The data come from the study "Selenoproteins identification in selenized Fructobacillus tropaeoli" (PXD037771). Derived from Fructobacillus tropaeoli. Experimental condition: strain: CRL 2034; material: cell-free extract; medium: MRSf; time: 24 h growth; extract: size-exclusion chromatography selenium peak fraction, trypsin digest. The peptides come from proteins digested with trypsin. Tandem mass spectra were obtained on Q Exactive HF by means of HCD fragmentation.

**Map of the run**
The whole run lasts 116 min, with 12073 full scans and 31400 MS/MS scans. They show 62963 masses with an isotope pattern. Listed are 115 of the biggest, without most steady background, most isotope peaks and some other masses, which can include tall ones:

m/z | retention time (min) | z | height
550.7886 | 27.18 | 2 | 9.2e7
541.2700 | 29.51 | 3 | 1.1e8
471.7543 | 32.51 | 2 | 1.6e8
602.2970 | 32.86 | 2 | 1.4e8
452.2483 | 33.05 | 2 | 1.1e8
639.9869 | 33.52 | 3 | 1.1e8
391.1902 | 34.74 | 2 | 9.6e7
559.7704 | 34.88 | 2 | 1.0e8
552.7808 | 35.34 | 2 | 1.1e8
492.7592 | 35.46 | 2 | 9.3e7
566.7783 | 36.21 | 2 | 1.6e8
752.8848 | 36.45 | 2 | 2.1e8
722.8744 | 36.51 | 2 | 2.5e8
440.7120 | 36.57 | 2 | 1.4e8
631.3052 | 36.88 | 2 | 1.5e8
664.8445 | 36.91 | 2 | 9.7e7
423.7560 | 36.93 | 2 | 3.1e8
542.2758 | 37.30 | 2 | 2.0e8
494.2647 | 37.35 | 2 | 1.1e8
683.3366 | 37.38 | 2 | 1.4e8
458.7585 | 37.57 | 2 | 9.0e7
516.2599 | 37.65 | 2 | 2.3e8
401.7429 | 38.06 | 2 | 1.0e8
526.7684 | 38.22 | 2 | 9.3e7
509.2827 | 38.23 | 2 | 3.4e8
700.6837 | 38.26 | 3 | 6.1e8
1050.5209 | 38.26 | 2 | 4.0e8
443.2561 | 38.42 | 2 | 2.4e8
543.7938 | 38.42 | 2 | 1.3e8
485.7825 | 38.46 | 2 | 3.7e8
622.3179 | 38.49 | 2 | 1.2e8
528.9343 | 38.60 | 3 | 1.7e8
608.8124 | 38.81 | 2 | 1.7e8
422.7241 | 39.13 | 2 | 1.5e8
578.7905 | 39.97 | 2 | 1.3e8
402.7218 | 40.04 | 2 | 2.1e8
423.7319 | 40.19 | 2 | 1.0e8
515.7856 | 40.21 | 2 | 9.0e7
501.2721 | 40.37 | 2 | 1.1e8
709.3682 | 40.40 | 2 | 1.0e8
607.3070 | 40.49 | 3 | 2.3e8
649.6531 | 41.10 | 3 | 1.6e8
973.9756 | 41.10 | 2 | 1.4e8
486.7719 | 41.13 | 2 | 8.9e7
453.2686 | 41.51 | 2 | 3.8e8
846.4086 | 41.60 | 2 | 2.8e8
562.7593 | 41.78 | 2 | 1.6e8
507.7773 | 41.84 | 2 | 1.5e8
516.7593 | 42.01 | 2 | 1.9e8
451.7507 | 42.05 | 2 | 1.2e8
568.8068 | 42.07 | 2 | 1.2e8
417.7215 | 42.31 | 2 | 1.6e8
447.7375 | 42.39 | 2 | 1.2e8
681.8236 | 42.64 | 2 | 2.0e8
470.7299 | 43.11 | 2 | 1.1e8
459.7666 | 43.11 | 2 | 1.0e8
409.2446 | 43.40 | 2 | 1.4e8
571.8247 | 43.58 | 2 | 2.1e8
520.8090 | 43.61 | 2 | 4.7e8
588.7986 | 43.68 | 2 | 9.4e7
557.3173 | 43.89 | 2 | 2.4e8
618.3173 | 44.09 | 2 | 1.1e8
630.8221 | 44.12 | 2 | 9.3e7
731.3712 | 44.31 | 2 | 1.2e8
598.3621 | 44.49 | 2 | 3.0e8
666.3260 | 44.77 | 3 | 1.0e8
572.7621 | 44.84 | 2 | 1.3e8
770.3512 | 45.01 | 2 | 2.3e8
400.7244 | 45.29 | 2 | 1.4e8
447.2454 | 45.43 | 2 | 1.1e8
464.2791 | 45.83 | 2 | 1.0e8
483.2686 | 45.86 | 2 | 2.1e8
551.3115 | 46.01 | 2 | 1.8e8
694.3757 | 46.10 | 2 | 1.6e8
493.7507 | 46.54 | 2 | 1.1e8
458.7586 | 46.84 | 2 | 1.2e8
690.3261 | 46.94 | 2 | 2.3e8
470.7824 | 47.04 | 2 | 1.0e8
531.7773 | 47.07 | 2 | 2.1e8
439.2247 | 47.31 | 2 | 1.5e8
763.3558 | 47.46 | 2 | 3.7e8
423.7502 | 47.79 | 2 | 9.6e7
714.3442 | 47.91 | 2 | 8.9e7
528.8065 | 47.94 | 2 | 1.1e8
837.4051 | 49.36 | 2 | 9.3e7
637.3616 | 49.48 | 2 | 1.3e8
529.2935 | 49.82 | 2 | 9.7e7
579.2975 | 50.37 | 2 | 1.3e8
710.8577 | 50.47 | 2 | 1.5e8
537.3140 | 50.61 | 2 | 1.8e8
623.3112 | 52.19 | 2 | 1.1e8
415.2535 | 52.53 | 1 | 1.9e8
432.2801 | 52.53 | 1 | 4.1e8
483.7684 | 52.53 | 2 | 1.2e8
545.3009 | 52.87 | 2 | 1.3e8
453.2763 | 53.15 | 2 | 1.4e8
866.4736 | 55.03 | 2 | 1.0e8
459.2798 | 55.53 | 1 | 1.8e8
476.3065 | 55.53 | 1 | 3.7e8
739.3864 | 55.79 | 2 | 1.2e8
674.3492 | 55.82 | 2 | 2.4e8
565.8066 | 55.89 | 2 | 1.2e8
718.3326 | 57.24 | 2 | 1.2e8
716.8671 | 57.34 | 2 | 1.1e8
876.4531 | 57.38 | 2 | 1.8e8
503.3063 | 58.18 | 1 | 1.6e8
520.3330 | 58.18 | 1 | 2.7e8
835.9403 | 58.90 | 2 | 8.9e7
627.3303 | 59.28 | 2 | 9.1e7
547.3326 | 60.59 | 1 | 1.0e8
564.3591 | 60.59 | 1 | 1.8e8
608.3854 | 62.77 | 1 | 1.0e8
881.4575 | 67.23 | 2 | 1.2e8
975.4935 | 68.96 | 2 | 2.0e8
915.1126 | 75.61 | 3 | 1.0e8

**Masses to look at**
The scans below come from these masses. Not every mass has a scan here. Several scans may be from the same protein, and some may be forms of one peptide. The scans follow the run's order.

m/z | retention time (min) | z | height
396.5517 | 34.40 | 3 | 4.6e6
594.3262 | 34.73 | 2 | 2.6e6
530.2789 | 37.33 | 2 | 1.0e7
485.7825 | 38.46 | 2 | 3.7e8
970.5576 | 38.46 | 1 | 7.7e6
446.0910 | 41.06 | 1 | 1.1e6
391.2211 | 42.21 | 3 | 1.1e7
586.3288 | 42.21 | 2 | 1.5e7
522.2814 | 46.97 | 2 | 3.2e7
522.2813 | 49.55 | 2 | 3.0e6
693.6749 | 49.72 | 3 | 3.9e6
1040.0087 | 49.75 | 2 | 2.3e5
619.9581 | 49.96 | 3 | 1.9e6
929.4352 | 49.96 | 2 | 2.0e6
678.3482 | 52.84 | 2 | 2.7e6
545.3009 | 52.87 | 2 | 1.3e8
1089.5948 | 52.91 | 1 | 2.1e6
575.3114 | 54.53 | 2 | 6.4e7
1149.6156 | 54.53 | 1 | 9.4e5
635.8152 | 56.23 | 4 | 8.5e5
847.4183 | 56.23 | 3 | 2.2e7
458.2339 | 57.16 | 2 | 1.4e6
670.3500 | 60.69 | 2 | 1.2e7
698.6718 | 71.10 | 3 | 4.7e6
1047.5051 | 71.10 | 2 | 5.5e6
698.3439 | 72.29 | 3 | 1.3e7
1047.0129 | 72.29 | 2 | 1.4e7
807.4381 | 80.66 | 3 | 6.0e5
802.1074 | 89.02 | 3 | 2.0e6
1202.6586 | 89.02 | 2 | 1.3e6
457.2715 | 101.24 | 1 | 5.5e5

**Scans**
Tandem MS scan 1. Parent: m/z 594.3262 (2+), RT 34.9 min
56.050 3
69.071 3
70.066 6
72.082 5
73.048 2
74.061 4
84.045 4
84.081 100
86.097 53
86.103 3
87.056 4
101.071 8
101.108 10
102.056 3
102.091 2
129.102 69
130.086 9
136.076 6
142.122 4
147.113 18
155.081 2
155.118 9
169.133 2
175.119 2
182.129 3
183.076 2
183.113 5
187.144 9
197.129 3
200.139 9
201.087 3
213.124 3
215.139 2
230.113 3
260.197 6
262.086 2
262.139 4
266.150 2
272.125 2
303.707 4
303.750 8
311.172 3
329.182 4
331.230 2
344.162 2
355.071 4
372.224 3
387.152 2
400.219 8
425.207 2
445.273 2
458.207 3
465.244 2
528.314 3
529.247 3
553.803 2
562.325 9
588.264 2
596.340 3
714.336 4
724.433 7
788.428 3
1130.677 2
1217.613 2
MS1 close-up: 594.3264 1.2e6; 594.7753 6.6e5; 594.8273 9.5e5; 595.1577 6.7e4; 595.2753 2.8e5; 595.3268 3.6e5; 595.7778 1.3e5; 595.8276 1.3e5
Putative peptide: KAEAPVM[Oxidation]NALK
Chance of being right: 0.99
Fragment matches:
- y(1) +K, 147.113
- y(2) +L, 260.197
- y(3) +A, 331.230
- y(4) +N, 445.273
- y(7) +PVM[Oxidation], 788.428
- b(2) +KA, 200.139
- b(3) +E, 329.182
- b(4) +A, 400.219
- b(6) +PV, 596.340
- y(1)-H2O, 129.102
- y(1)-NH3, 130.086
- y(5)-CH4SO, 528.314
- y(7)-CH4SO, 724.433
- b(2)-H2O, 182.129
- b(2)-NH3, 183.113
- b(3)-H2O, 311.172
- a(1), 101.108
- a(4), 372.224
- precursor-CH4SO++, 562.325
- int AEA, 272.125
- int PVM[Oxidation], 344.162
- int PVM[Oxidation]N, 458.207
- int PVM[Oxidation]NA, 529.247
- imm. P, 70.066
- imm. V, 72.082
- imm. E-H2O, 84.045
- imm. K-NH3, 84.081
- imm. L/I, 86.097
- imm. N, 87.056
- imm. E, 102.056

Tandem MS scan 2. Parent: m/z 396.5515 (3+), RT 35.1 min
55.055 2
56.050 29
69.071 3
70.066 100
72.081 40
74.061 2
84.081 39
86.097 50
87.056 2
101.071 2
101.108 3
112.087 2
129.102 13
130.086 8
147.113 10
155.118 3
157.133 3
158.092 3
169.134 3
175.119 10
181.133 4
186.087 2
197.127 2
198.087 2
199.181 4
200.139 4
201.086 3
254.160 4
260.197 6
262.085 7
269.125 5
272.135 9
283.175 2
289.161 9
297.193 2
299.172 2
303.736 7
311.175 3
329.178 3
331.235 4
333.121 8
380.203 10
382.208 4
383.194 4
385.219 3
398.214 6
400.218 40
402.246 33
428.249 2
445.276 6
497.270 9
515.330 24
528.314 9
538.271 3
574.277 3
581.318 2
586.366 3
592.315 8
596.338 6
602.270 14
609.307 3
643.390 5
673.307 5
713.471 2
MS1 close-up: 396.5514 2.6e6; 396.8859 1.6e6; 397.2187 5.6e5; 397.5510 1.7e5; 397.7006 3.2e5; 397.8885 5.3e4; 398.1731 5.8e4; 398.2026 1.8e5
The same neutral mass as scan 1, at another charge and at about the same time. Recurring here: scan 1's b(2), b(3), b(4), b(6), y(1), y(2), y(3) and y(4).
Putative peptide: KAEAPVM[Oxidation]NALK
Chance of being right: 0.95
Fragment matches:
- y(1) +K, 147.113
- y(1)++, 74.061
- y(2) +L, 260.197
- y(3) +A, 331.235
- y(4) +N, 445.276
- y(5) +M[Oxidation], 592.315
- b(2) +KA, 200.139
- b(3) +E, 329.178
- b(4) +A, 400.218
- b(5) +P, 497.270
- b(6) +V, 596.338
- y(1)-H2O, 129.102
- y(1)-NH3, 130.086
- y(4)-NH3, 428.249
- y(5)-CH4SO, 528.314
- b(3)-H2O, 311.175
- b(4)-H2O, 382.208
- b(4)-NH3, 383.194
- a(1), 101.108
- int NA-CO, 158.092
- int PV-CO, 169.134
- int NA, 186.087
- int PV, 197.127
- int AE, 201.086
- int M[Oxidation]N, 262.085
- int NAL, 299.172
- int M[Oxidation]NA, 333.121
- imm. P, 70.066
- imm. V, 72.081
- imm. K-NH3, 84.081
- imm. L/I, 86.097
- imm. N, 87.056
Probable co-eluting peptide: RPGSM[Oxidation]GAIINR (3+), giving y(1) 175.119, b(2) 254.160, y(2) 289.161, b(4) 398.214, y(3) 402.246, y(4) 515.330, y(5) 586.366, b(6) 602.270, y(6) 643.390, b(7) 673.307

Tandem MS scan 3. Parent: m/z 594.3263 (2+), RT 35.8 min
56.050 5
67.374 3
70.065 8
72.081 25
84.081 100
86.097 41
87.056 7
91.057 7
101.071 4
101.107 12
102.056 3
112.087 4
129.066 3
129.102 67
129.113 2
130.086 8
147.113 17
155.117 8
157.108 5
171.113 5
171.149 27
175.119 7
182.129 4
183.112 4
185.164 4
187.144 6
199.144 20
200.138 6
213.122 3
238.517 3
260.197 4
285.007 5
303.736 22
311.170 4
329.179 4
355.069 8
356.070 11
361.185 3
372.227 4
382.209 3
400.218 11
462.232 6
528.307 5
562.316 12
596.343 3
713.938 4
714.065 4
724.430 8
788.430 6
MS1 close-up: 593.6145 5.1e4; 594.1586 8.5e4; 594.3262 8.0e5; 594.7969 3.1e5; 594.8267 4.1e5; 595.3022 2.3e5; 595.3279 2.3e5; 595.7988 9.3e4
Same precursor as scan 1. Shared peaks include that scan's b(2), b(3), b(4), b(6), y(1), y(2) and y(7).
Putative peptide: KAEAPVM[Oxidation]NALK
Chance of being right: 0.99
Fragment matches:
- y(1) +K, 147.113
- y(2) +L, 260.197
- y(7), 788.430
- b(2) +KA, 200.138
- b(3) +E, 329.179
- b(4) +A, 400.218
- b(6) +PV, 596.343
- y(1)-H2O, 129.102
- y(1)-NH3, 130.086
- y(7)-CH4SO, 724.430
- b(2)-H2O, 182.129
- b(2)-NH3, 183.112
- b(3)-H2O, 311.170
- b(4)-H2O, 382.209
- a(1), 101.107
- imm. P, 70.065
- imm. V, 72.081
- imm. K-NH3, 84.081
- imm. L/I, 86.097
- imm. N, 87.056
- imm. E, 102.056

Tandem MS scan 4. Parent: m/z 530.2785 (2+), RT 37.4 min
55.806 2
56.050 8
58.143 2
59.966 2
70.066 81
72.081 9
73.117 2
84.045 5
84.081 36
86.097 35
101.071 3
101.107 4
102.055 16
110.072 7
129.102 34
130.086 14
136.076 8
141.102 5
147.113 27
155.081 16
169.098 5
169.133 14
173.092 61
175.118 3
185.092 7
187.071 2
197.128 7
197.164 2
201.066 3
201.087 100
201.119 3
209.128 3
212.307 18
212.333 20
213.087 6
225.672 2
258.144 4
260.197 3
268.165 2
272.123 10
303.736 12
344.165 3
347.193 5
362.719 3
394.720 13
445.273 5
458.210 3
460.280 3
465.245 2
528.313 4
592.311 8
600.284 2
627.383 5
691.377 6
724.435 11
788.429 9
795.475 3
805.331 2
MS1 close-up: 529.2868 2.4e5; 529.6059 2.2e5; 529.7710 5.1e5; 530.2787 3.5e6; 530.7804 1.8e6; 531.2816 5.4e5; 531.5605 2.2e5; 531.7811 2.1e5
Relative to scan 2, the neutral mass is about 128.09 Da lighter. Shared peaks include scan 2's y(1), y(2), y(4) and y(5). Shifted by that mass: scan 2's b(3) to 201.087 (b(2) here), b(4) to 272.123 (b(3) here).
Putative peptide: AEAPVM[Oxidation]NALK
Chance of being right: 0.99
Fragment matches:
- y(1) +K, 147.113
- y(2) +L, 260.197
- y(4) +NA, 445.273
- y(5) +M[Oxidation], 592.311
- y(6) +V, 691.377
- y(7) +P, 788.429
- y(7)++, 394.720
- b(2) +AE, 201.087
- b(3) +A, 272.123
- y(1)-H2O, 129.102
- y(1)-NH3, 130.086
- y(5)-CH4SO, 528.313
- y(6)-CH4SO, 627.383
- y(7)-CH4SO, 724.435
- y(7)-CH4SO++, 362.719
- y(8)-CH4SO, 795.475
- a(2), 173.092
- int AP-CO, 141.102
- int AP, 169.098
- int PV-CO, 169.133
- int PV, 197.128
- int APV, 268.165
- int PVM[Oxidation], 344.165
- imm. P, 70.066
- imm. V, 72.081
- imm. E-H2O, 84.045
- imm. K-NH3, 84.081
- imm. L/I, 86.097
- imm. K, 101.107
- imm. E, 102.055

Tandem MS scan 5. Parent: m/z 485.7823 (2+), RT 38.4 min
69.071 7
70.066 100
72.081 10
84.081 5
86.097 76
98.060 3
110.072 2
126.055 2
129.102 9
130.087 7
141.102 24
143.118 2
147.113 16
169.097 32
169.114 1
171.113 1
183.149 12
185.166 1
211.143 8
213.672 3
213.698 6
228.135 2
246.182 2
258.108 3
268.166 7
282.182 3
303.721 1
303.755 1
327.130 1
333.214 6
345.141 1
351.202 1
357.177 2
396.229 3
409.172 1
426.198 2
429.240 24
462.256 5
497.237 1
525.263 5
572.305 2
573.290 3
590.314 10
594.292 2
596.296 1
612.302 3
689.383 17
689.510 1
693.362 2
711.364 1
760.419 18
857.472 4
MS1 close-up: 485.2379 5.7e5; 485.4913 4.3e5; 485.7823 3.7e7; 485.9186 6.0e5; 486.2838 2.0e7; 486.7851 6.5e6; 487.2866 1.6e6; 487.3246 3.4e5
Putative peptide: IPAVQESVK
Chance of being right: 0.99
Fragment matches:
- y(1) +K, 147.113
- y(2) +V, 246.182
- y(3) +S, 333.214
- y(4) +E, 462.256
- y(5) +Q, 590.314
- y(6) +V, 689.383
- y(7) +A, 760.419
- y(8) +P, 857.472
- y(8)++, 429.240
- b(2) +IP, 211.143
- b(3) +A, 282.182
- y(1)-H2O, 129.102
- y(1)-NH3, 130.087
- y(5)-H2O, 572.305
- y(5)-NH3, 573.290
- a(2), 183.149
- int PA-CO, 141.102
- int AV-CO, 143.118
- int PA, 169.097
- int AV, 171.113
- int VQ, 228.135
- int QE, 258.108
- int PAV, 268.166
- int QES-H2O, 327.130
- int QES, 345.141
- int VQE, 357.177
- int PAVQE, 525.263
- int PAVQES, 612.302
- imm. P, 70.066
- imm. V, 72.081
- imm. K-NH3, 84.081
- imm. L/I, 86.097

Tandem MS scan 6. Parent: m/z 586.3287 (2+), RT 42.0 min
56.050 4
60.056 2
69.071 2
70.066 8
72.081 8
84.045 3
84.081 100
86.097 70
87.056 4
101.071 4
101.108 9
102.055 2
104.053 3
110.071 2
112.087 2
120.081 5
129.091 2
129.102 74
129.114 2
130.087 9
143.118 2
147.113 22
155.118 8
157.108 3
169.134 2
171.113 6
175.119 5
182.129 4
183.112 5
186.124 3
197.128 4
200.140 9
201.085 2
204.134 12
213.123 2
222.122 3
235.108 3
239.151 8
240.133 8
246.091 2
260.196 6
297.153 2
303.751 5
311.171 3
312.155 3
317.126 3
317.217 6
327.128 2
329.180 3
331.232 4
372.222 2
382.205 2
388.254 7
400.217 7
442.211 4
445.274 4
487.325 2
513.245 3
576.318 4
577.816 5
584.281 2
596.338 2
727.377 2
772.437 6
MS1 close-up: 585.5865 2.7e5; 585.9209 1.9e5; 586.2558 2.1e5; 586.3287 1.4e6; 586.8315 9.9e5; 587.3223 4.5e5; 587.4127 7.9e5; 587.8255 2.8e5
Compared with scan 2, this peptide measures about 15.99 Da lighter. The peaks in common include scan 2's b(2), b(3), b(4), b(6), y(1), y(2), y(3) and y(4). Moved by the same mass: that scan's y(5) to 576.318.
Putative peptide: KAEAPVMNALK
Chance of being right: 0.99
Fragment matches:
- y(1) +K, 147.113
- y(2) +L, 260.196
- y(3) +A, 331.232
- y(4) +N, 445.274
- y(5) +M, 576.318
- y(7) +PV, 772.437
- b(2) +KA, 200.140
- b(3) +E, 329.180
- b(4) +A, 400.217
- b(6) +PV, 596.338
- b(7) +M, 727.377
- y(1)-H2O, 129.102
- y(1)-NH3, 130.087
- b(2)-H2O, 182.129
- b(2)-NH3, 183.112
- b(3)-H2O, 311.171
- b(3)-NH3, 312.155
- b(4)-H2O, 382.205
- b(5)-H2O++, 240.133
- a(1), 101.108
- a(4), 372.222
- precursor-NH3++, 577.816
- int PV-CO, 169.134
- int PV, 197.128
- int AE, 201.085
- int MN, 246.091
- int MNA, 317.126
- int PVMN, 442.211
- int PVMNA, 513.245
- imm. P, 70.066
- imm. V, 72.081
- imm. E-H2O, 84.045
- imm. K-NH3, 84.081
- imm. L/I, 86.097
- imm. N, 87.056
- imm. E, 102.055
- imm. M, 104.053

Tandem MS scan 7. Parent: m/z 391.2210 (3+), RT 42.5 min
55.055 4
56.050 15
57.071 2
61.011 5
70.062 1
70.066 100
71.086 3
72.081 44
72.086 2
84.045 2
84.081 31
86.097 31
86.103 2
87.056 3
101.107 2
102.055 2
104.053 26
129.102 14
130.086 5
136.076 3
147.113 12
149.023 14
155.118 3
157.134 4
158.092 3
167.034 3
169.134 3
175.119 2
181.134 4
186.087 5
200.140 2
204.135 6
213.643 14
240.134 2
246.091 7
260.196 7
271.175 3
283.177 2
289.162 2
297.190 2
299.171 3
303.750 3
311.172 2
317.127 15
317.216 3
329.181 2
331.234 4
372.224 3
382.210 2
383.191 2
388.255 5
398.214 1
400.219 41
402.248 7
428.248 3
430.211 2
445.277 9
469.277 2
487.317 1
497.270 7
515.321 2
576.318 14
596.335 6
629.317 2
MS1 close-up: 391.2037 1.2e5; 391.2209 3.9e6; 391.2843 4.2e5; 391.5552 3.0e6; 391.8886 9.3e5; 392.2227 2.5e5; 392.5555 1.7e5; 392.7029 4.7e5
Same neutral mass as scan 6, at another charge and at about the same time. The peaks in common include that scan's b(3), b(4), b(6), y(1), y(2), y(3), y(4) and y(5).
Putative peptide: KAEAPVMNALK
Chance of being right: 0.99
Fragment matches:
- y(1) +K, 147.113
- y(2) +L, 260.196
- y(3) +A, 331.234
- y(4) +N, 445.277
- y(5) +M, 576.318
- b(2) +KA, 200.140
- b(3) +E, 329.181
- b(4) +A, 400.219
- b(5) +P, 497.270
- b(6) +V, 596.335
- y(1)-H2O, 129.102
- y(1)-NH3, 130.086
- y(4)-NH3, 428.248
- b(3)-H2O, 311.172
- b(4)-H2O, 382.210
- b(4)-NH3, 383.191
- b(5)-H2O++, 240.134
- a(1), 101.107
- a(4), 372.224
- a(5), 469.277
- int NA-CO, 158.092
- int NA, 186.087
- int MN, 246.091
- int NAL, 299.171
- int MNA, 317.127
- int MNAL, 430.211
- imm. P, 70.066
- imm. V, 72.081
- imm. E-H2O, 84.045
- imm. K-NH3, 84.081
- imm. L/I, 86.097
- imm. N, 87.056
- imm. E, 102.055
- imm. M, 104.053

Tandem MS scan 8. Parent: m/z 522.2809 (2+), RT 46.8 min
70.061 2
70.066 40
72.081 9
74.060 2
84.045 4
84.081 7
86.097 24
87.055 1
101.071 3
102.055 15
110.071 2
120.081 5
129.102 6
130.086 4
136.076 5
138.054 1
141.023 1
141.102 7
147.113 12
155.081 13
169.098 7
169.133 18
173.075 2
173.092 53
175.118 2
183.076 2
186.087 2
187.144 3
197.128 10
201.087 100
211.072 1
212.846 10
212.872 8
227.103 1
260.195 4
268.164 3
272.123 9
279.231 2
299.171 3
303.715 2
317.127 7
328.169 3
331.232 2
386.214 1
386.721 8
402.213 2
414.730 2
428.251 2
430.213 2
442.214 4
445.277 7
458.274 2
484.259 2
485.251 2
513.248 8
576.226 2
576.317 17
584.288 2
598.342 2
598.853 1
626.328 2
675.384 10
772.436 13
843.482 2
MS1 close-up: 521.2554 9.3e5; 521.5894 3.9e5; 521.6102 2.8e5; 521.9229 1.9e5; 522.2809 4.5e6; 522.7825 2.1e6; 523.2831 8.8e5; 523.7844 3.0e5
Relative to scan 4, the neutral mass is about 16.00 Da lighter. The peaks in common include that scan's b(2), b(3), y(1), y(2) and y(4). Moved by the same mass, divided by the ion's charge: scan 4's y(5) to 576.317, y(6) to 675.384, y(7) to 772.436, y(7)++ to 386.721.
Putative peptide: AEAPVMNALK
Chance of being right: 0.99
Fragment matches:
- y(1) +K, 147.113
- y(2) +L, 260.195
- y(3) +A, 331.232
- y(4) +N, 445.277
- y(5) +M, 576.317
- y(6) +V, 675.384
- y(7) +P, 772.436
- y(7)++, 386.721
- y(8) +A, 843.482
- b(2) +AE, 201.087
- b(3) +A, 272.123
- y(1)-H2O, 129.102
- y(1)-NH3, 130.086
- y(4)-NH3, 428.251
- b(2)-H2O, 183.076
- a(2), 173.092
- int AP-CO, 141.102
- int AP, 169.098
- int PV-CO, 169.133
- int NA, 186.087
- int PV, 197.128
- int APV, 268.164
- int NAL, 299.171
- int MNA, 317.127
- int PVM, 328.169
- int MNAL, 430.213
- int PVMN, 442.214
- int PVMNA, 513.248
- int PVMNAL, 626.328
- imm. P, 70.066
- imm. V, 72.081
- imm. E-H2O, 84.045
- imm. K-NH3, 84.081
- imm. L/I, 86.097
- imm. N, 87.055
- imm. E, 102.055

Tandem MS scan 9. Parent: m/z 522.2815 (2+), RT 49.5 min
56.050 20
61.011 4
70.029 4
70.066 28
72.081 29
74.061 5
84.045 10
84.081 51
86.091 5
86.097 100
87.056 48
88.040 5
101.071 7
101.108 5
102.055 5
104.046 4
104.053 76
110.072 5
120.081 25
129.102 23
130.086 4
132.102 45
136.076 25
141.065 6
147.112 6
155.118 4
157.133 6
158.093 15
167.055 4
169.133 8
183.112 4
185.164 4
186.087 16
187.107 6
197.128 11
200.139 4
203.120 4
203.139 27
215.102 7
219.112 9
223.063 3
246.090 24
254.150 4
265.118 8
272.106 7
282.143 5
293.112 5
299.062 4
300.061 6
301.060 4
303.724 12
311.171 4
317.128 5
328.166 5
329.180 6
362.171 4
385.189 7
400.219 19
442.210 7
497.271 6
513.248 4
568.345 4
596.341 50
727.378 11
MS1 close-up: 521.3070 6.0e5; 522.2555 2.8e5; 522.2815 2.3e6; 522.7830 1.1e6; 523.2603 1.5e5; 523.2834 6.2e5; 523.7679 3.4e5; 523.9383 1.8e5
Relative to scan 7, the neutral mass is about 128.09 Da lighter. Recurring here: scan 7's b(2), b(3), b(4), b(5) and b(6). Shifted by that mass: scan 7's y(2) to 132.102 (y(1) here), y(3) to 203.139 (y(2) here).
Putative peptide: KAEAPVMNAL
Chance of being right: 0.99
Fragment matches:
- y(1) +L, 132.102
- y(2) +A, 203.139
- b(2) +KA, 200.139
- b(3) +E, 329.180
- b(4) +A, 400.219
- b(5) +P, 497.271
- b(6) +V, 596.341
- b(7) +M, 727.378
- b(2)-NH3, 183.112
- b(3)-H2O, 311.171
- a(1), 101.108
- a(6), 568.345
- int NA-CO, 158.093
- int PV-CO, 169.133
- int NA, 186.087
- int PV, 197.128
- int MN, 246.090
- int MNA, 317.128
- int PVM, 328.166
- int PVMN, 442.210
- int PVMNA, 513.248
- imm. P, 70.066
- imm. V, 72.081
- imm. E-H2O, 84.045
- imm. K-NH3, 84.081
- imm. L/I, 86.097
- imm. N, 87.056
- imm. E, 102.055
- imm. M, 104.053

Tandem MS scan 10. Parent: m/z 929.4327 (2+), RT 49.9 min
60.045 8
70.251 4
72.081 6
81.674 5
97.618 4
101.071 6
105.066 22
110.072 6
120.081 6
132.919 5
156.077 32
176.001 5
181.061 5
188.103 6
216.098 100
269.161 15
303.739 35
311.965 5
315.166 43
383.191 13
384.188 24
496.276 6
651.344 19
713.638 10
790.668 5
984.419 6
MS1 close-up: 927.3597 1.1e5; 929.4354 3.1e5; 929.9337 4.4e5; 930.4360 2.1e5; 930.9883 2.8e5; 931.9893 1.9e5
Putative peptide: SQVFSTAEDNQPAVDIH
Chance of being right: 0.90
Fragment matches:
- y(1) +H, 156.077
- y(2) +I, 269.161
- y(3) +D, 384.188
- y(6) +PAV, 651.344
- b(2) +SQ, 216.098
- b(3) +V, 315.166
- a(1), 60.045
- a(2), 188.103
- int PAVD, 383.191
- int PAVDI, 496.276
- imm. V, 72.081
- imm. Q, 101.071
- imm. H, 110.072
- imm. F, 120.081

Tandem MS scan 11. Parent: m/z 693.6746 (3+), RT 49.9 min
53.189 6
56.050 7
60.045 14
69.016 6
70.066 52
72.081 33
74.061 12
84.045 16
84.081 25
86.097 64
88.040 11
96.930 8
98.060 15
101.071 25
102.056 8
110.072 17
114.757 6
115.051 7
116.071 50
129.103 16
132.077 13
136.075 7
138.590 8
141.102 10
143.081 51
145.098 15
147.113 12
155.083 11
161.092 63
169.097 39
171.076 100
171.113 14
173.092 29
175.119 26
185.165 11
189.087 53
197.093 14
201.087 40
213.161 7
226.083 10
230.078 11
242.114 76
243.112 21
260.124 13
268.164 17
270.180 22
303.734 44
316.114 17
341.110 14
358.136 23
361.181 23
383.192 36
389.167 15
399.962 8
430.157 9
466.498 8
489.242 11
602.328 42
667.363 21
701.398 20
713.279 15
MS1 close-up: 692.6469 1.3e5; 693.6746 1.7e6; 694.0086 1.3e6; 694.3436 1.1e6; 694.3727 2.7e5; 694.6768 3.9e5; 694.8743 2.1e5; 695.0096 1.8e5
Putative peptide: STAEDNQPAVDIHVLQGER
Chance of being right: 0.99
Fragment matches:
- y(1) +R, 175.119
- y(3) +GE, 361.181
- y(4) +Q, 489.242
- y(5) +L, 602.328
- y(6) +V, 701.398
- y(12)++, 667.363
- b(2) +ST, 189.087
- b(3) +A, 260.124
- b(4) +E, 389.167
- b(2)-H2O, 171.076
- b(3)-H2O, 242.114
- a(1), 60.045
- a(2), 161.092
- int PA-CO, 141.102
- int TA-CO, 145.098
- int TA-H2O, 155.083
- int PA, 169.097
- int AV, 171.113
- int TA, 173.092
- int VL-CO, 185.165
- int AE, 201.087
- int VL, 213.161
- int DN, 230.078
- int PAV, 268.164
- int AED, 316.114
- int DNQ, 358.136
- int PAVD, 383.192
- int AEDN, 430.157
- imm. P, 70.066
- imm. V, 72.081
- imm. T, 74.061
- imm. E-H2O, 84.045
- imm. L/I, 86.097
- imm. D, 88.040
- imm. Q, 101.071
- imm. E, 102.056
- imm. H, 110.072

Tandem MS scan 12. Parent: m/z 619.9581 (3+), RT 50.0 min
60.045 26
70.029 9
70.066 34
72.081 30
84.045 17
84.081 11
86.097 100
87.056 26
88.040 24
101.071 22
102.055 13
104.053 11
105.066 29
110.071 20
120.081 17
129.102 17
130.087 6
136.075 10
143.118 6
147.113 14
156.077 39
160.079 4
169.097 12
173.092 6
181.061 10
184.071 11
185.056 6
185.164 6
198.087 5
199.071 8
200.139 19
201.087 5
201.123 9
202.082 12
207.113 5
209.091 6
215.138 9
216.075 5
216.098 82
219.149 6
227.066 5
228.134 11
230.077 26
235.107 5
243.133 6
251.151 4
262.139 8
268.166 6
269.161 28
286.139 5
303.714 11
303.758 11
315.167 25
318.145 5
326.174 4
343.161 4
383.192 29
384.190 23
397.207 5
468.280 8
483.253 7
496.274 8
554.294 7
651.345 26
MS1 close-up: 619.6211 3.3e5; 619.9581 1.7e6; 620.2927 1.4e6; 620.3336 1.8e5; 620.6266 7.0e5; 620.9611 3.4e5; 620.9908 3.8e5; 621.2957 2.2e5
Same neutral mass as scan 10, in a different charge state and at about the same time. Shared peaks include that scan's b(2), b(3), y(1), y(2), y(3) and y(6).
Putative peptide: SQVFSTAEDNQPAVDIH
Chance of being right: 0.99
Fragment matches:
- y(1) +H, 156.077
- y(2) +I, 269.161
- y(3) +D, 384.190
- y(4) +V, 483.253
- y(5) +A, 554.294
- y(6) +P, 651.345
- y(6)++, 326.174
- b(2) +SQ, 216.098
- b(3) +V, 315.167
- y(2)-H2O, 251.151
- b(2)-H2O, 198.087
- b(2)-NH3, 199.071
- a(1), 60.045
- int PA, 169.097
- int TA, 173.092
- int QV-CO, 200.139
- int AE, 201.087
- int DN-CO, 202.082
- int FS-CO, 207.113
- int QV, 228.134
- int DN, 230.077
- int FS, 235.107
- int PAV, 268.166
- int AVD, 286.139
- int PAVD, 383.192
- int PAVDI, 496.274
- imm. P, 70.066
- imm. V, 72.081
- imm. E-H2O, 84.045
- imm. L/I, 86.097
- imm. N, 87.056
- imm. D, 88.040
- imm. Q, 101.071
- imm. E, 102.055
- imm. H, 110.071
- imm. F, 120.081

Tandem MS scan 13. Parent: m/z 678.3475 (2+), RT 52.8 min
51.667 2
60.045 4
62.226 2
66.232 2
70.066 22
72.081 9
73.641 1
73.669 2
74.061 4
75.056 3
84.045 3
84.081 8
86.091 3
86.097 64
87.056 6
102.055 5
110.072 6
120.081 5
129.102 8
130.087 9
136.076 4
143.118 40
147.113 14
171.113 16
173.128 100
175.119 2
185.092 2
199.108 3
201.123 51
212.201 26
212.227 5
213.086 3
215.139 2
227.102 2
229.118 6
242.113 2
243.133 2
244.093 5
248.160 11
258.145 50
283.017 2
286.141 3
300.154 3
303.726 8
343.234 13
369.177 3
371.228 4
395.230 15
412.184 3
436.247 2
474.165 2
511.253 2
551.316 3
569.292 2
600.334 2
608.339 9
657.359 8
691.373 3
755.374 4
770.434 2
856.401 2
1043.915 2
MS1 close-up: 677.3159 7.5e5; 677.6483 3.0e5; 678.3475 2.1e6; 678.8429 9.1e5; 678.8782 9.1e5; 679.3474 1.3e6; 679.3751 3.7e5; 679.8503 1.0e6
Putative peptide: SLGIETM[Oxidation]GGVFTK
Chance of being right: 0.99
Fragment matches:
- y(1) +K, 147.113
- y(2) +T, 248.160
- y(3) +F, 395.230
- y(5) +GV, 551.316
- y(6) +G, 608.339
- y(7) +M[Oxidation], 755.374
- b(2) +SL, 201.123
- b(3) +G, 258.145
- b(4) +I, 371.228
- y(1)-H2O, 129.102
- y(1)-NH3, 130.087
- y(7)-CH4SO, 691.373
- a(1), 60.045
- a(2), 173.128
- a(4), 343.234
- int LG-CO, 143.118
- int LG, 171.113
- int IE-CO, 215.139
- int IE, 243.133
- int GIE, 300.154
- imm. V, 72.081
- imm. T, 74.061
- imm. E-H2O, 84.045
- imm. K-NH3, 84.081
- imm. L/I, 86.097
- imm. E, 102.055
- imm. F, 120.081

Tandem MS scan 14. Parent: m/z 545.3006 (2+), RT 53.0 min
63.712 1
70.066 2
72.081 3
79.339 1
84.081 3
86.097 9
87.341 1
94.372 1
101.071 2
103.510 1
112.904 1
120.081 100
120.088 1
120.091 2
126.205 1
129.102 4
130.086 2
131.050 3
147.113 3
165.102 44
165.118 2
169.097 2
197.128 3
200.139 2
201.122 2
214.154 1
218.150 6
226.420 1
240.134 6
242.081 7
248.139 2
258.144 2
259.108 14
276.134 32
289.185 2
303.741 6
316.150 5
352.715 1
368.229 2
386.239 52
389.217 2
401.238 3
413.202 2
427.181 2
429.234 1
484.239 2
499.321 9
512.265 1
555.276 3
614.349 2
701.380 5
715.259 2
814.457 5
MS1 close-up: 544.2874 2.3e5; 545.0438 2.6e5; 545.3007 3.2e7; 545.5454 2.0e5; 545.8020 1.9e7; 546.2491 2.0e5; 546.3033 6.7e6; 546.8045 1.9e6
Putative peptide: FQLSDIPAAK
Chance of being right: 0.99
Fragment matches:
- y(1) +K, 147.113
- y(2) +A, 218.150
- y(3) +A, 289.185
- y(4) +P, 386.239
- y(5) +I, 499.321
- y(6) +D, 614.349
- y(7) +S, 701.380
- y(8) +L, 814.457
- b(2) +FQ, 276.134
- b(3) +L, 389.217
- y(1)-H2O, 129.102
- y(1)-NH3, 130.086
- y(2)-H2O, 200.139
- y(2)-NH3, 201.122
- y(4)-H2O, 368.229
- b(2)-NH3, 259.108
- a(2), 248.139
- int PA, 169.097
- int PAA, 240.134
- int LSD, 316.150
- int SDIP, 413.202
- int LSDI, 429.234
- imm. P, 70.066
- imm. K-NH3, 84.081
- imm. L/I, 86.097
- imm. Q, 101.071
- imm. F, 120.081

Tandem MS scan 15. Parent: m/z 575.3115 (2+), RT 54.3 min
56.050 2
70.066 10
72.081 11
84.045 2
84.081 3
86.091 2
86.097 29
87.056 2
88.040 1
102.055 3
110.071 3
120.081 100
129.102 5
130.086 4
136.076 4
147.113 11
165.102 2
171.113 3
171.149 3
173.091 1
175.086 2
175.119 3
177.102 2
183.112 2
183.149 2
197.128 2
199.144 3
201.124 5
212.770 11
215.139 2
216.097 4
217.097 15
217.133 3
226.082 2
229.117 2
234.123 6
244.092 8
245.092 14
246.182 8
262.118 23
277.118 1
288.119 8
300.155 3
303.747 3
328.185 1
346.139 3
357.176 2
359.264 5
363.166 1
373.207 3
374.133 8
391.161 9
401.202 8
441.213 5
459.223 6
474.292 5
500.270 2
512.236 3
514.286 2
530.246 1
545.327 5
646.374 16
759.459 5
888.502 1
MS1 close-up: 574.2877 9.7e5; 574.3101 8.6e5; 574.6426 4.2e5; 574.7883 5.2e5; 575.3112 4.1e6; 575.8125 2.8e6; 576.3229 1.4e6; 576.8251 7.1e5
Putative peptide: FNELTADLVK
Chance of being right: 0.99
Fragment matches:
- y(1) +K, 147.113
- y(2) +V, 246.182
- y(3) +L, 359.264
- y(4) +D, 474.292
- y(5) +A, 545.327
- y(6) +T, 646.374
- y(7) +L, 759.459
- y(8) +E, 888.502
- b(2) +FN, 262.118
- b(3) +E, 391.161
- y(1)-H2O, 129.102
- y(1)-NH3, 130.086
- b(2)-NH3, 245.092
- b(3)-NH3, 374.133
- a(2), 234.123
- a(3), 363.166
- int TA, 173.091
- int LT-H2O, 197.128
- int DL-CO, 201.124
- int LT, 215.139
- int NE-CO, 216.097
- int NE-H2O, 226.082
- int DL, 229.117
- int NE, 244.092
- int TAD, 288.119
- int ADL, 300.155
- int DLV, 328.185
- int NEL, 357.176
- int LTAD, 401.202
- imm. V, 72.081
- imm. E-H2O, 84.045
- imm. K-NH3, 84.081
- imm. L/I, 86.097
- imm. N, 87.056
- imm. D, 88.040
- imm. E, 102.055
- imm. F, 120.081

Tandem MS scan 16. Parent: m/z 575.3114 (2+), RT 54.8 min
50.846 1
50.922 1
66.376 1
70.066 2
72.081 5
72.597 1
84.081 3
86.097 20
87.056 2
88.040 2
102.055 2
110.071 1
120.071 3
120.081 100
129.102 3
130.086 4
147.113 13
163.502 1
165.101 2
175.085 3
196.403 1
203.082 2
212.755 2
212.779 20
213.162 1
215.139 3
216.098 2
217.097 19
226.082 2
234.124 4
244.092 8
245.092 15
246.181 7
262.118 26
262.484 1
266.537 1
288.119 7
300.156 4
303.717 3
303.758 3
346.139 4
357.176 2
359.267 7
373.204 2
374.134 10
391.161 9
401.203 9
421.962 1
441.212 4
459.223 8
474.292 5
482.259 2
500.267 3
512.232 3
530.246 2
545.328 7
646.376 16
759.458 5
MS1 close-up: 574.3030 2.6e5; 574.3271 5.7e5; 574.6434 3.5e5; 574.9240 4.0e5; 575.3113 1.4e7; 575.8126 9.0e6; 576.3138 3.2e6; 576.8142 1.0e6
Same precursor as scan 15 and at about the same time. Shared peaks include that scan's b(3), y(1), y(2), y(3), y(4), y(5), y(6) and y(7).
Putative peptide: FNELTADLVK
Chance of being right: 0.99
Fragment matches:
- y(1) +K, 147.113
- y(2) +V, 246.181
- y(3) +L, 359.267
- y(4) +D, 474.292
- y(5) +A, 545.328
- y(6) +T, 646.376
- y(7) +L, 759.458
- b(2) +FN, 262.118
- b(3) +E, 391.161
- y(1)-H2O, 129.102
- y(1)-NH3, 130.086
- b(2)-NH3, 245.092
- b(3)-NH3, 374.134
- a(2), 234.124
- int LT, 215.139
- int NE-CO, 216.098
- int NE-H2O, 226.082
- int NE, 244.092
- int TAD, 288.119
- int ADL, 300.156
- int NEL, 357.176
- int LTAD, 401.203
- imm. V, 72.081
- imm. K-NH3, 84.081
- imm. L/I, 86.097
- imm. N, 87.056
- imm. D, 88.040
- imm. E, 102.055
- imm. F, 120.081

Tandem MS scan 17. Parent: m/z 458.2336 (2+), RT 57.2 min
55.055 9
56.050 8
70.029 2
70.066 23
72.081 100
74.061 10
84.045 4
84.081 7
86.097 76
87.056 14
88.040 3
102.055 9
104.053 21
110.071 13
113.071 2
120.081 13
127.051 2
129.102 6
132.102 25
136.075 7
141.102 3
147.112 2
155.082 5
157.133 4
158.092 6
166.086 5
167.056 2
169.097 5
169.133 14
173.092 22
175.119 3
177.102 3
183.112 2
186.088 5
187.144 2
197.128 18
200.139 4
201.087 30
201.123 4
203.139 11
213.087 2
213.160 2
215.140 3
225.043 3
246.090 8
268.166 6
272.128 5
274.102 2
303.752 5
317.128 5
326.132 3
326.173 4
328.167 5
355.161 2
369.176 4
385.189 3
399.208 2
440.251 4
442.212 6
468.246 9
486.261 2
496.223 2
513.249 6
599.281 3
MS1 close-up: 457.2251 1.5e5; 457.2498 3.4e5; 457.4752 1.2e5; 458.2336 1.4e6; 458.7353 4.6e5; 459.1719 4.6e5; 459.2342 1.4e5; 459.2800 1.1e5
Compared with scan 8, this peptide measures about 128.09 Da lighter. The peaks in common include scan 8's b(2). Moved by the same mass: that scan's y(2) to 132.102 (y(1) here), y(3) to 203.139 (y(2) here).
Putative peptide: AEAPVMNAL
Chance of being right: 0.99
Fragment matches:
- y(1) +L, 132.102
- y(2) +A, 203.139
- b(2) +AE, 201.087
- b(4) +AP, 369.176
- b(5) +V, 468.246
- b(6) +M, 599.281
- a(2), 173.092
- a(5), 440.251
- int AP-CO, 141.102
- int NA-CO, 158.092
- int AP, 169.097
- int PV-CO, 169.133
- int NA, 186.088
- int PV, 197.128
- int MN, 246.090
- int APV, 268.166
- int MNA, 317.128
- int PVM, 328.167
- int APVM, 399.208
- int PVMN, 442.212
- int PVMNA, 513.249
- imm. P, 70.066
- imm. V, 72.081
- imm. E-H2O, 84.045
- imm. L/I, 86.097
- imm. N, 87.056
- imm. E, 102.055
- imm. M, 104.053

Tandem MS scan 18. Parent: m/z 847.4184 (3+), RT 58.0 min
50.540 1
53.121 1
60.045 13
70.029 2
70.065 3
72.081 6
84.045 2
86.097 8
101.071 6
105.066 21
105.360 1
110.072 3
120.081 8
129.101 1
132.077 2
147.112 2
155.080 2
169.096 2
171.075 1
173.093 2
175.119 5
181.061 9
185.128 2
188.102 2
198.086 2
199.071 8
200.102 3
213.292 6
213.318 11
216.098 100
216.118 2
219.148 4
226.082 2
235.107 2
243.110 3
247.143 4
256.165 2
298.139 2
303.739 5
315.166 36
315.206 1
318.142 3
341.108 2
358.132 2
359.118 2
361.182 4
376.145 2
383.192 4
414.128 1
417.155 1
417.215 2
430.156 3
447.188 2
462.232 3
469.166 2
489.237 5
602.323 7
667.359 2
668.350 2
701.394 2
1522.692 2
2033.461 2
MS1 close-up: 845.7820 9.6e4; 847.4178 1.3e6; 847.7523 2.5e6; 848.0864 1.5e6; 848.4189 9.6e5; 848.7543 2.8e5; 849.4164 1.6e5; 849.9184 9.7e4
Against scan 11, this peptide measures about 461.23 Da heavier. The peaks in common include scan 11's y(1), y(3), y(4), y(5), y(6) and y(12)++.
Putative peptide: SQVFSTAEDNQPAVDIHVLQGER
Chance of being right: 0.90
Fragment matches:
- y(1) +R, 175.119
- y(3) +GE, 361.182
- y(4) +Q, 489.237
- y(5) +L, 602.323
- y(6) +V, 701.394
- y(12)++, 667.359
- b(2) +SQ, 216.098
- b(3) +V, 315.166
- b(4) +F, 462.232
- b(2)-H2O, 198.086
- b(2)-NH3, 199.071
- b(3)-NH3, 298.139
- a(1), 60.045
- a(2), 188.102
- int TA-H2O, 155.080
- int PA, 169.096
- int TA, 173.093
- int VF-CO, 219.148
- int FS, 235.107
- int VF, 247.143
- int EDN-H2O, 341.108
- int DNQ, 358.132
- int EDN, 359.118
- int PAVD, 383.192
- int AEDN, 430.156
- imm. P, 70.065
- imm. V, 72.081
- imm. E-H2O, 84.045
- imm. L/I, 86.097
- imm. Q, 101.071
- imm. H, 110.072
- imm. F, 120.081

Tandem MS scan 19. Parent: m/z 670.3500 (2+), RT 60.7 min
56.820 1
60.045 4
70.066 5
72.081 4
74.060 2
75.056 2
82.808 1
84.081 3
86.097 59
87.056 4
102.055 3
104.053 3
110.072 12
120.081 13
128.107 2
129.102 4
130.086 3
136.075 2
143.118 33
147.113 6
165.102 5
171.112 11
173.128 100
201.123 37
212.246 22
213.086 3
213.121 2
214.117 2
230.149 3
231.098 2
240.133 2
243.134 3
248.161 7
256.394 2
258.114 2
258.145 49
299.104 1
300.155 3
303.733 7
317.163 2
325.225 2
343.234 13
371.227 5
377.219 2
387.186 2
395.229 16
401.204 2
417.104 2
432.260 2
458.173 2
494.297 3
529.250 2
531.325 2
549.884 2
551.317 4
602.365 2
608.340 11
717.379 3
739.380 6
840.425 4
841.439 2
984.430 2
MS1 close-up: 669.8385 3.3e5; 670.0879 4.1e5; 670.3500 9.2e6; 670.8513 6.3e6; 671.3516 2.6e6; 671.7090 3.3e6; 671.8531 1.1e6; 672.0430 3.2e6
Relative to scan 13, the neutral mass is about 15.99 Da lighter. Recurring here: that scan's b(2), b(3), b(4), y(1), y(2), y(3), y(5) and y(6). Moved by the same mass: that scan's y(7) to 739.380.
Putative peptide: SLGIETMGGVFTK
Chance of being right: 0.99
Fragment matches:
- y(1) +K, 147.113
- y(2) +T, 248.161
- y(3) +F, 395.229
- y(4) +V, 494.297
- y(5) +G, 551.317
- y(6) +G, 608.340
- y(7) +M, 739.380
- y(8) +T, 840.425
- b(2) +SL, 201.123
- b(3) +G, 258.145
- b(4) +I, 371.227
- y(1)-H2O, 129.102
- y(1)-NH3, 130.086
- y(3)-H2O, 377.219
- b(3)-H2O, 240.133
- a(1), 60.045
- a(2), 173.128
- a(3), 230.149
- a(4), 343.234
- int LG-CO, 143.118
- int LG, 171.112
- int ET-H2O, 213.086
- int GGV, 214.117
- int ET, 231.098
- int IE, 243.134
- int GIE, 300.155
- int GIET, 401.204
- imm. V, 72.081
- imm. T, 74.060
- imm. K-NH3, 84.081
- imm. L/I, 86.097
- imm. E, 102.055
- imm. M, 104.053
- imm. F, 120.081

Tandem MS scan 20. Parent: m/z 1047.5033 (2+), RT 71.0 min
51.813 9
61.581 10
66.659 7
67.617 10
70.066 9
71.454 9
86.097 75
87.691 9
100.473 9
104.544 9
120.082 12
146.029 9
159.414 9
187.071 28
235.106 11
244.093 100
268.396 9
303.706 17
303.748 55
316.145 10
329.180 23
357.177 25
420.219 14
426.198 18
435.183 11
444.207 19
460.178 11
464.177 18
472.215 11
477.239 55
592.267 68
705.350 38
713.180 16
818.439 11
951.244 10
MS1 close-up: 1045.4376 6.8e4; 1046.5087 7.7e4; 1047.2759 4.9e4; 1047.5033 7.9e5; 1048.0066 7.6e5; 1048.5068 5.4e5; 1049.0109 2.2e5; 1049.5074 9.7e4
Putative peptide: DAGLSFNDIDEVILN[Deamidated]GGSTR
Chance of being right: 0.90
Fragment matches:
- y(4), 420.219
- y(5) +G, 477.239
- y(6) +N[Deamidated], 592.267
- y(7) +L, 705.350
- y(8) +I, 818.439
- b(2) +DA, 187.071
- b(3) +G, 244.093
- b(4) +L, 357.177
- b(5) +S, 444.207
- b(5)-H2O, 426.198
- a(4), 329.180
- int SF, 235.106
- int SFND, 464.177
- imm. L/I, 86.097
- imm. F, 120.082

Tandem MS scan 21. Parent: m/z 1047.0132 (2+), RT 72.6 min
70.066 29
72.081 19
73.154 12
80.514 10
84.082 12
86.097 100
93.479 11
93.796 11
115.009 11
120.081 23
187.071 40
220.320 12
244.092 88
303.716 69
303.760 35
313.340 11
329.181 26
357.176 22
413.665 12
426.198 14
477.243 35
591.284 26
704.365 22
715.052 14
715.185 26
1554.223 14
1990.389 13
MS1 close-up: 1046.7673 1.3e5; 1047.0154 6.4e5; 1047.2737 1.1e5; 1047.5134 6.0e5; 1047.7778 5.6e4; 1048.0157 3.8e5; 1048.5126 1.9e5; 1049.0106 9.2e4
Compared with scan 20, this peptide measures about 0.98 Da lighter. The peaks in common include scan 20's b(2), b(3), b(4) and y(5). Shifted by that mass: scan 20's y(7) to 704.365.
Putative peptide: DAGLSFNDIDEVILNGGSTR
Chance of being right: 0.90
Fragment matches:
- y(5), 477.243
- y(7) +LN, 704.365
- b(2) +DA, 187.071
- b(3) +G, 244.092
- b(4) +L, 357.176
- b(6) +SF, 591.284
- b(5)-H2O, 426.198
- a(4), 329.181
- imm. V, 72.081
- imm. L/I, 86.097
- imm. F, 120.081

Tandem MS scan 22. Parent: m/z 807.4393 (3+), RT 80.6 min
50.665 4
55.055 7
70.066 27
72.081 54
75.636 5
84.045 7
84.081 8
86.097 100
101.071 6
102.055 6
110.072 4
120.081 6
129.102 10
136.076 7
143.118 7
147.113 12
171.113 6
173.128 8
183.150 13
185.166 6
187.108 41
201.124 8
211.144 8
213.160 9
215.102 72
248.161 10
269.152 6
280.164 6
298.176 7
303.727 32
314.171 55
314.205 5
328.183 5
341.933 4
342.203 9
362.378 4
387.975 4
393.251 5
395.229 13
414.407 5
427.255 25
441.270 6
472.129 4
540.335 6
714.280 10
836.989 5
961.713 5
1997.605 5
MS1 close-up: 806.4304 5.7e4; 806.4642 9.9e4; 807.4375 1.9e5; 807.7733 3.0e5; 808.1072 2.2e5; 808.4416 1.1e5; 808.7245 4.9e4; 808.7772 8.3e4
Compared with scan 13, this peptide measures about 1064.62 Da heavier. Shared peaks include scan 13's y(1), y(2) and y(3).
Putative peptide: DVVLLDVTPLSLGIETM[Oxidation]GGVFTK
Chance of being right: 0.90
Fragment matches:
- y(1) +K, 147.113
- y(2) +T, 248.161
- y(3) +F, 395.229
- b(2) +DV, 215.102
- b(3) +V, 314.171
- b(4) +L, 427.255
- b(5) +L, 540.335
- y(1)-H2O, 129.102
- a(2), 187.108
- int LG-CO, 143.118
- int LG, 171.113
- int VT-CO, 173.128
- int PL-CO, 183.150
- int VL-CO, 185.166
- int VT, 201.124
- int PL, 211.144
- int VL, 213.160
- int VTP-H2O, 280.164
- int VTP, 298.176
- int LSL, 314.205
- int LLD, 342.203
- int VLLD, 441.270
- imm. P, 70.066
- imm. V, 72.081
- imm. E-H2O, 84.045
- imm. K-NH3, 84.081
- imm. L/I, 86.097
- imm. E, 102.055
- imm. F, 120.081

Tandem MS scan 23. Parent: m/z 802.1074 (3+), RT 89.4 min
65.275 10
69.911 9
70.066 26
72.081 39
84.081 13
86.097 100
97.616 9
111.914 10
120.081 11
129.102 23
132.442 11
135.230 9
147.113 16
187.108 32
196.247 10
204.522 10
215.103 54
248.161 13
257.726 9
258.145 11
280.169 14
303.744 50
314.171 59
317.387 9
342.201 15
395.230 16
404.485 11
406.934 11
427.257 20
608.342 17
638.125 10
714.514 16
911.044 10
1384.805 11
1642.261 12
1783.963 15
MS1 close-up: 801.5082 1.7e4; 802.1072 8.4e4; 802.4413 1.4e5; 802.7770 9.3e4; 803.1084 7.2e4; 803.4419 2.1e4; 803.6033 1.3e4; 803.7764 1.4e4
Relative to scan 22, the neutral mass is about 16.00 Da lighter. Shared peaks include that scan's b(2), b(3), b(4), y(1), y(2) and y(3).
Putative peptide: DVVLLDVTPLSLGIETMGGVFTK
Chance of being right: 0.90
Fragment matches:
- y(1) +K, 147.113
- y(2) +T, 248.161
- y(3) +F, 395.230
- y(6) +GGV, 608.342
- b(2) +DV, 215.103
- b(3) +V, 314.171
- b(4) +L, 427.257
- y(1)-H2O, 129.102
- a(2), 187.108
- int SLG, 258.145
- int LLD, 342.201
- imm. P, 70.066
- imm. V, 72.081
- imm. K-NH3, 84.081
- imm. L/I, 86.097
- imm. F, 120.081

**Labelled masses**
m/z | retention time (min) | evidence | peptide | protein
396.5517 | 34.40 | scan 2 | KAEAPVM[Oxidation]NALK | dnaK
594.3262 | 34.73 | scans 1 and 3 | KAEAPVM[Oxidation]NALK | dnaK
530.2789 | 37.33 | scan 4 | AEAPVM[Oxidation]NALK | dnaK
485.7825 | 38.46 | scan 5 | IPAVQESVK | dnaK
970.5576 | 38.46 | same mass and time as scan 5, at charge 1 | IPAVQESVK | dnaK
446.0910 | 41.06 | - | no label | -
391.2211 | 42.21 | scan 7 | KAEAPVMNALK | dnaK
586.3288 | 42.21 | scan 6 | KAEAPVMNALK | dnaK
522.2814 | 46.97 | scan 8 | AEAPVMNALK | dnaK
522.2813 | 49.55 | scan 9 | KAEAPVMNAL | dnaK
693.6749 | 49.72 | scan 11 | STAEDNQPAVDIHVLQGER | dnaK
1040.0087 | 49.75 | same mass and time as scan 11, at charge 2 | STAEDNQPAVDIHVLQGER | dnaK
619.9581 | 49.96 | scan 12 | SQVFSTAEDNQPAVDIH | dnaK
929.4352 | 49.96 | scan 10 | SQVFSTAEDNQPAVDIH | dnaK
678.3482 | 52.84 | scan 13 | SLGIETM[Oxidation]GGVFTK | dnaK
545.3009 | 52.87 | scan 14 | FQLSDIPAAK | dnaK
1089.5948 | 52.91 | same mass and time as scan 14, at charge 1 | FQLSDIPAAK | dnaK
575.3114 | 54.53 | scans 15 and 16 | FNELTADLVK | dnaK
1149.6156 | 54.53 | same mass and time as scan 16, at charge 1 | FNELTADLVK | dnaK
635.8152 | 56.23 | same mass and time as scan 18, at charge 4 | SQVFSTAEDNQPAVDIHVLQGER | dnaK
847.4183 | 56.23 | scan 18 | SQVFSTAEDNQPAVDIHVLQGER | dnaK
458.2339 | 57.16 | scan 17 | AEAPVMNAL | dnaK
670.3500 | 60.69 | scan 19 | SLGIETMGGVFTK | dnaK
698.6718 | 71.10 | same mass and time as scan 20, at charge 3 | DAGLSFNDIDEVILN[Deamidated]GGSTR | dnaK
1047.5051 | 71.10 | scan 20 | DAGLSFNDIDEVILN[Deamidated]GGSTR | dnaK
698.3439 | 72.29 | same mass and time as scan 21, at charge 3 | DAGLSFNDIDEVILNGGSTR | dnaK
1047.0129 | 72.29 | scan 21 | DAGLSFNDIDEVILNGGSTR | dnaK
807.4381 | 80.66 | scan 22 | DVVLLDVTPLSLGIETM[Oxidation]GGVFTK | dnaK
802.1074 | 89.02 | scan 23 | DVVLLDVTPLSLGIETMGGVFTK | dnaK
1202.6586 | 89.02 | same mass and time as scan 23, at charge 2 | DVVLLDVTPLSLGIETMGGVFTK | dnaK
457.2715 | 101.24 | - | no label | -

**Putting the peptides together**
- Scans 1, 2, 3, 4, 5, 6, 7, 8, 9, 10, 11, 12, 13, 14, 15, 16, 17, 18, 19, 20, 21, 22 and 23: 13 peptides of Chaperone protein DnaK (dnaK, A0ABN9YJH5). These scans cover residues 276-325, 359-381, 394-416 and 428-437 of its 615 residues.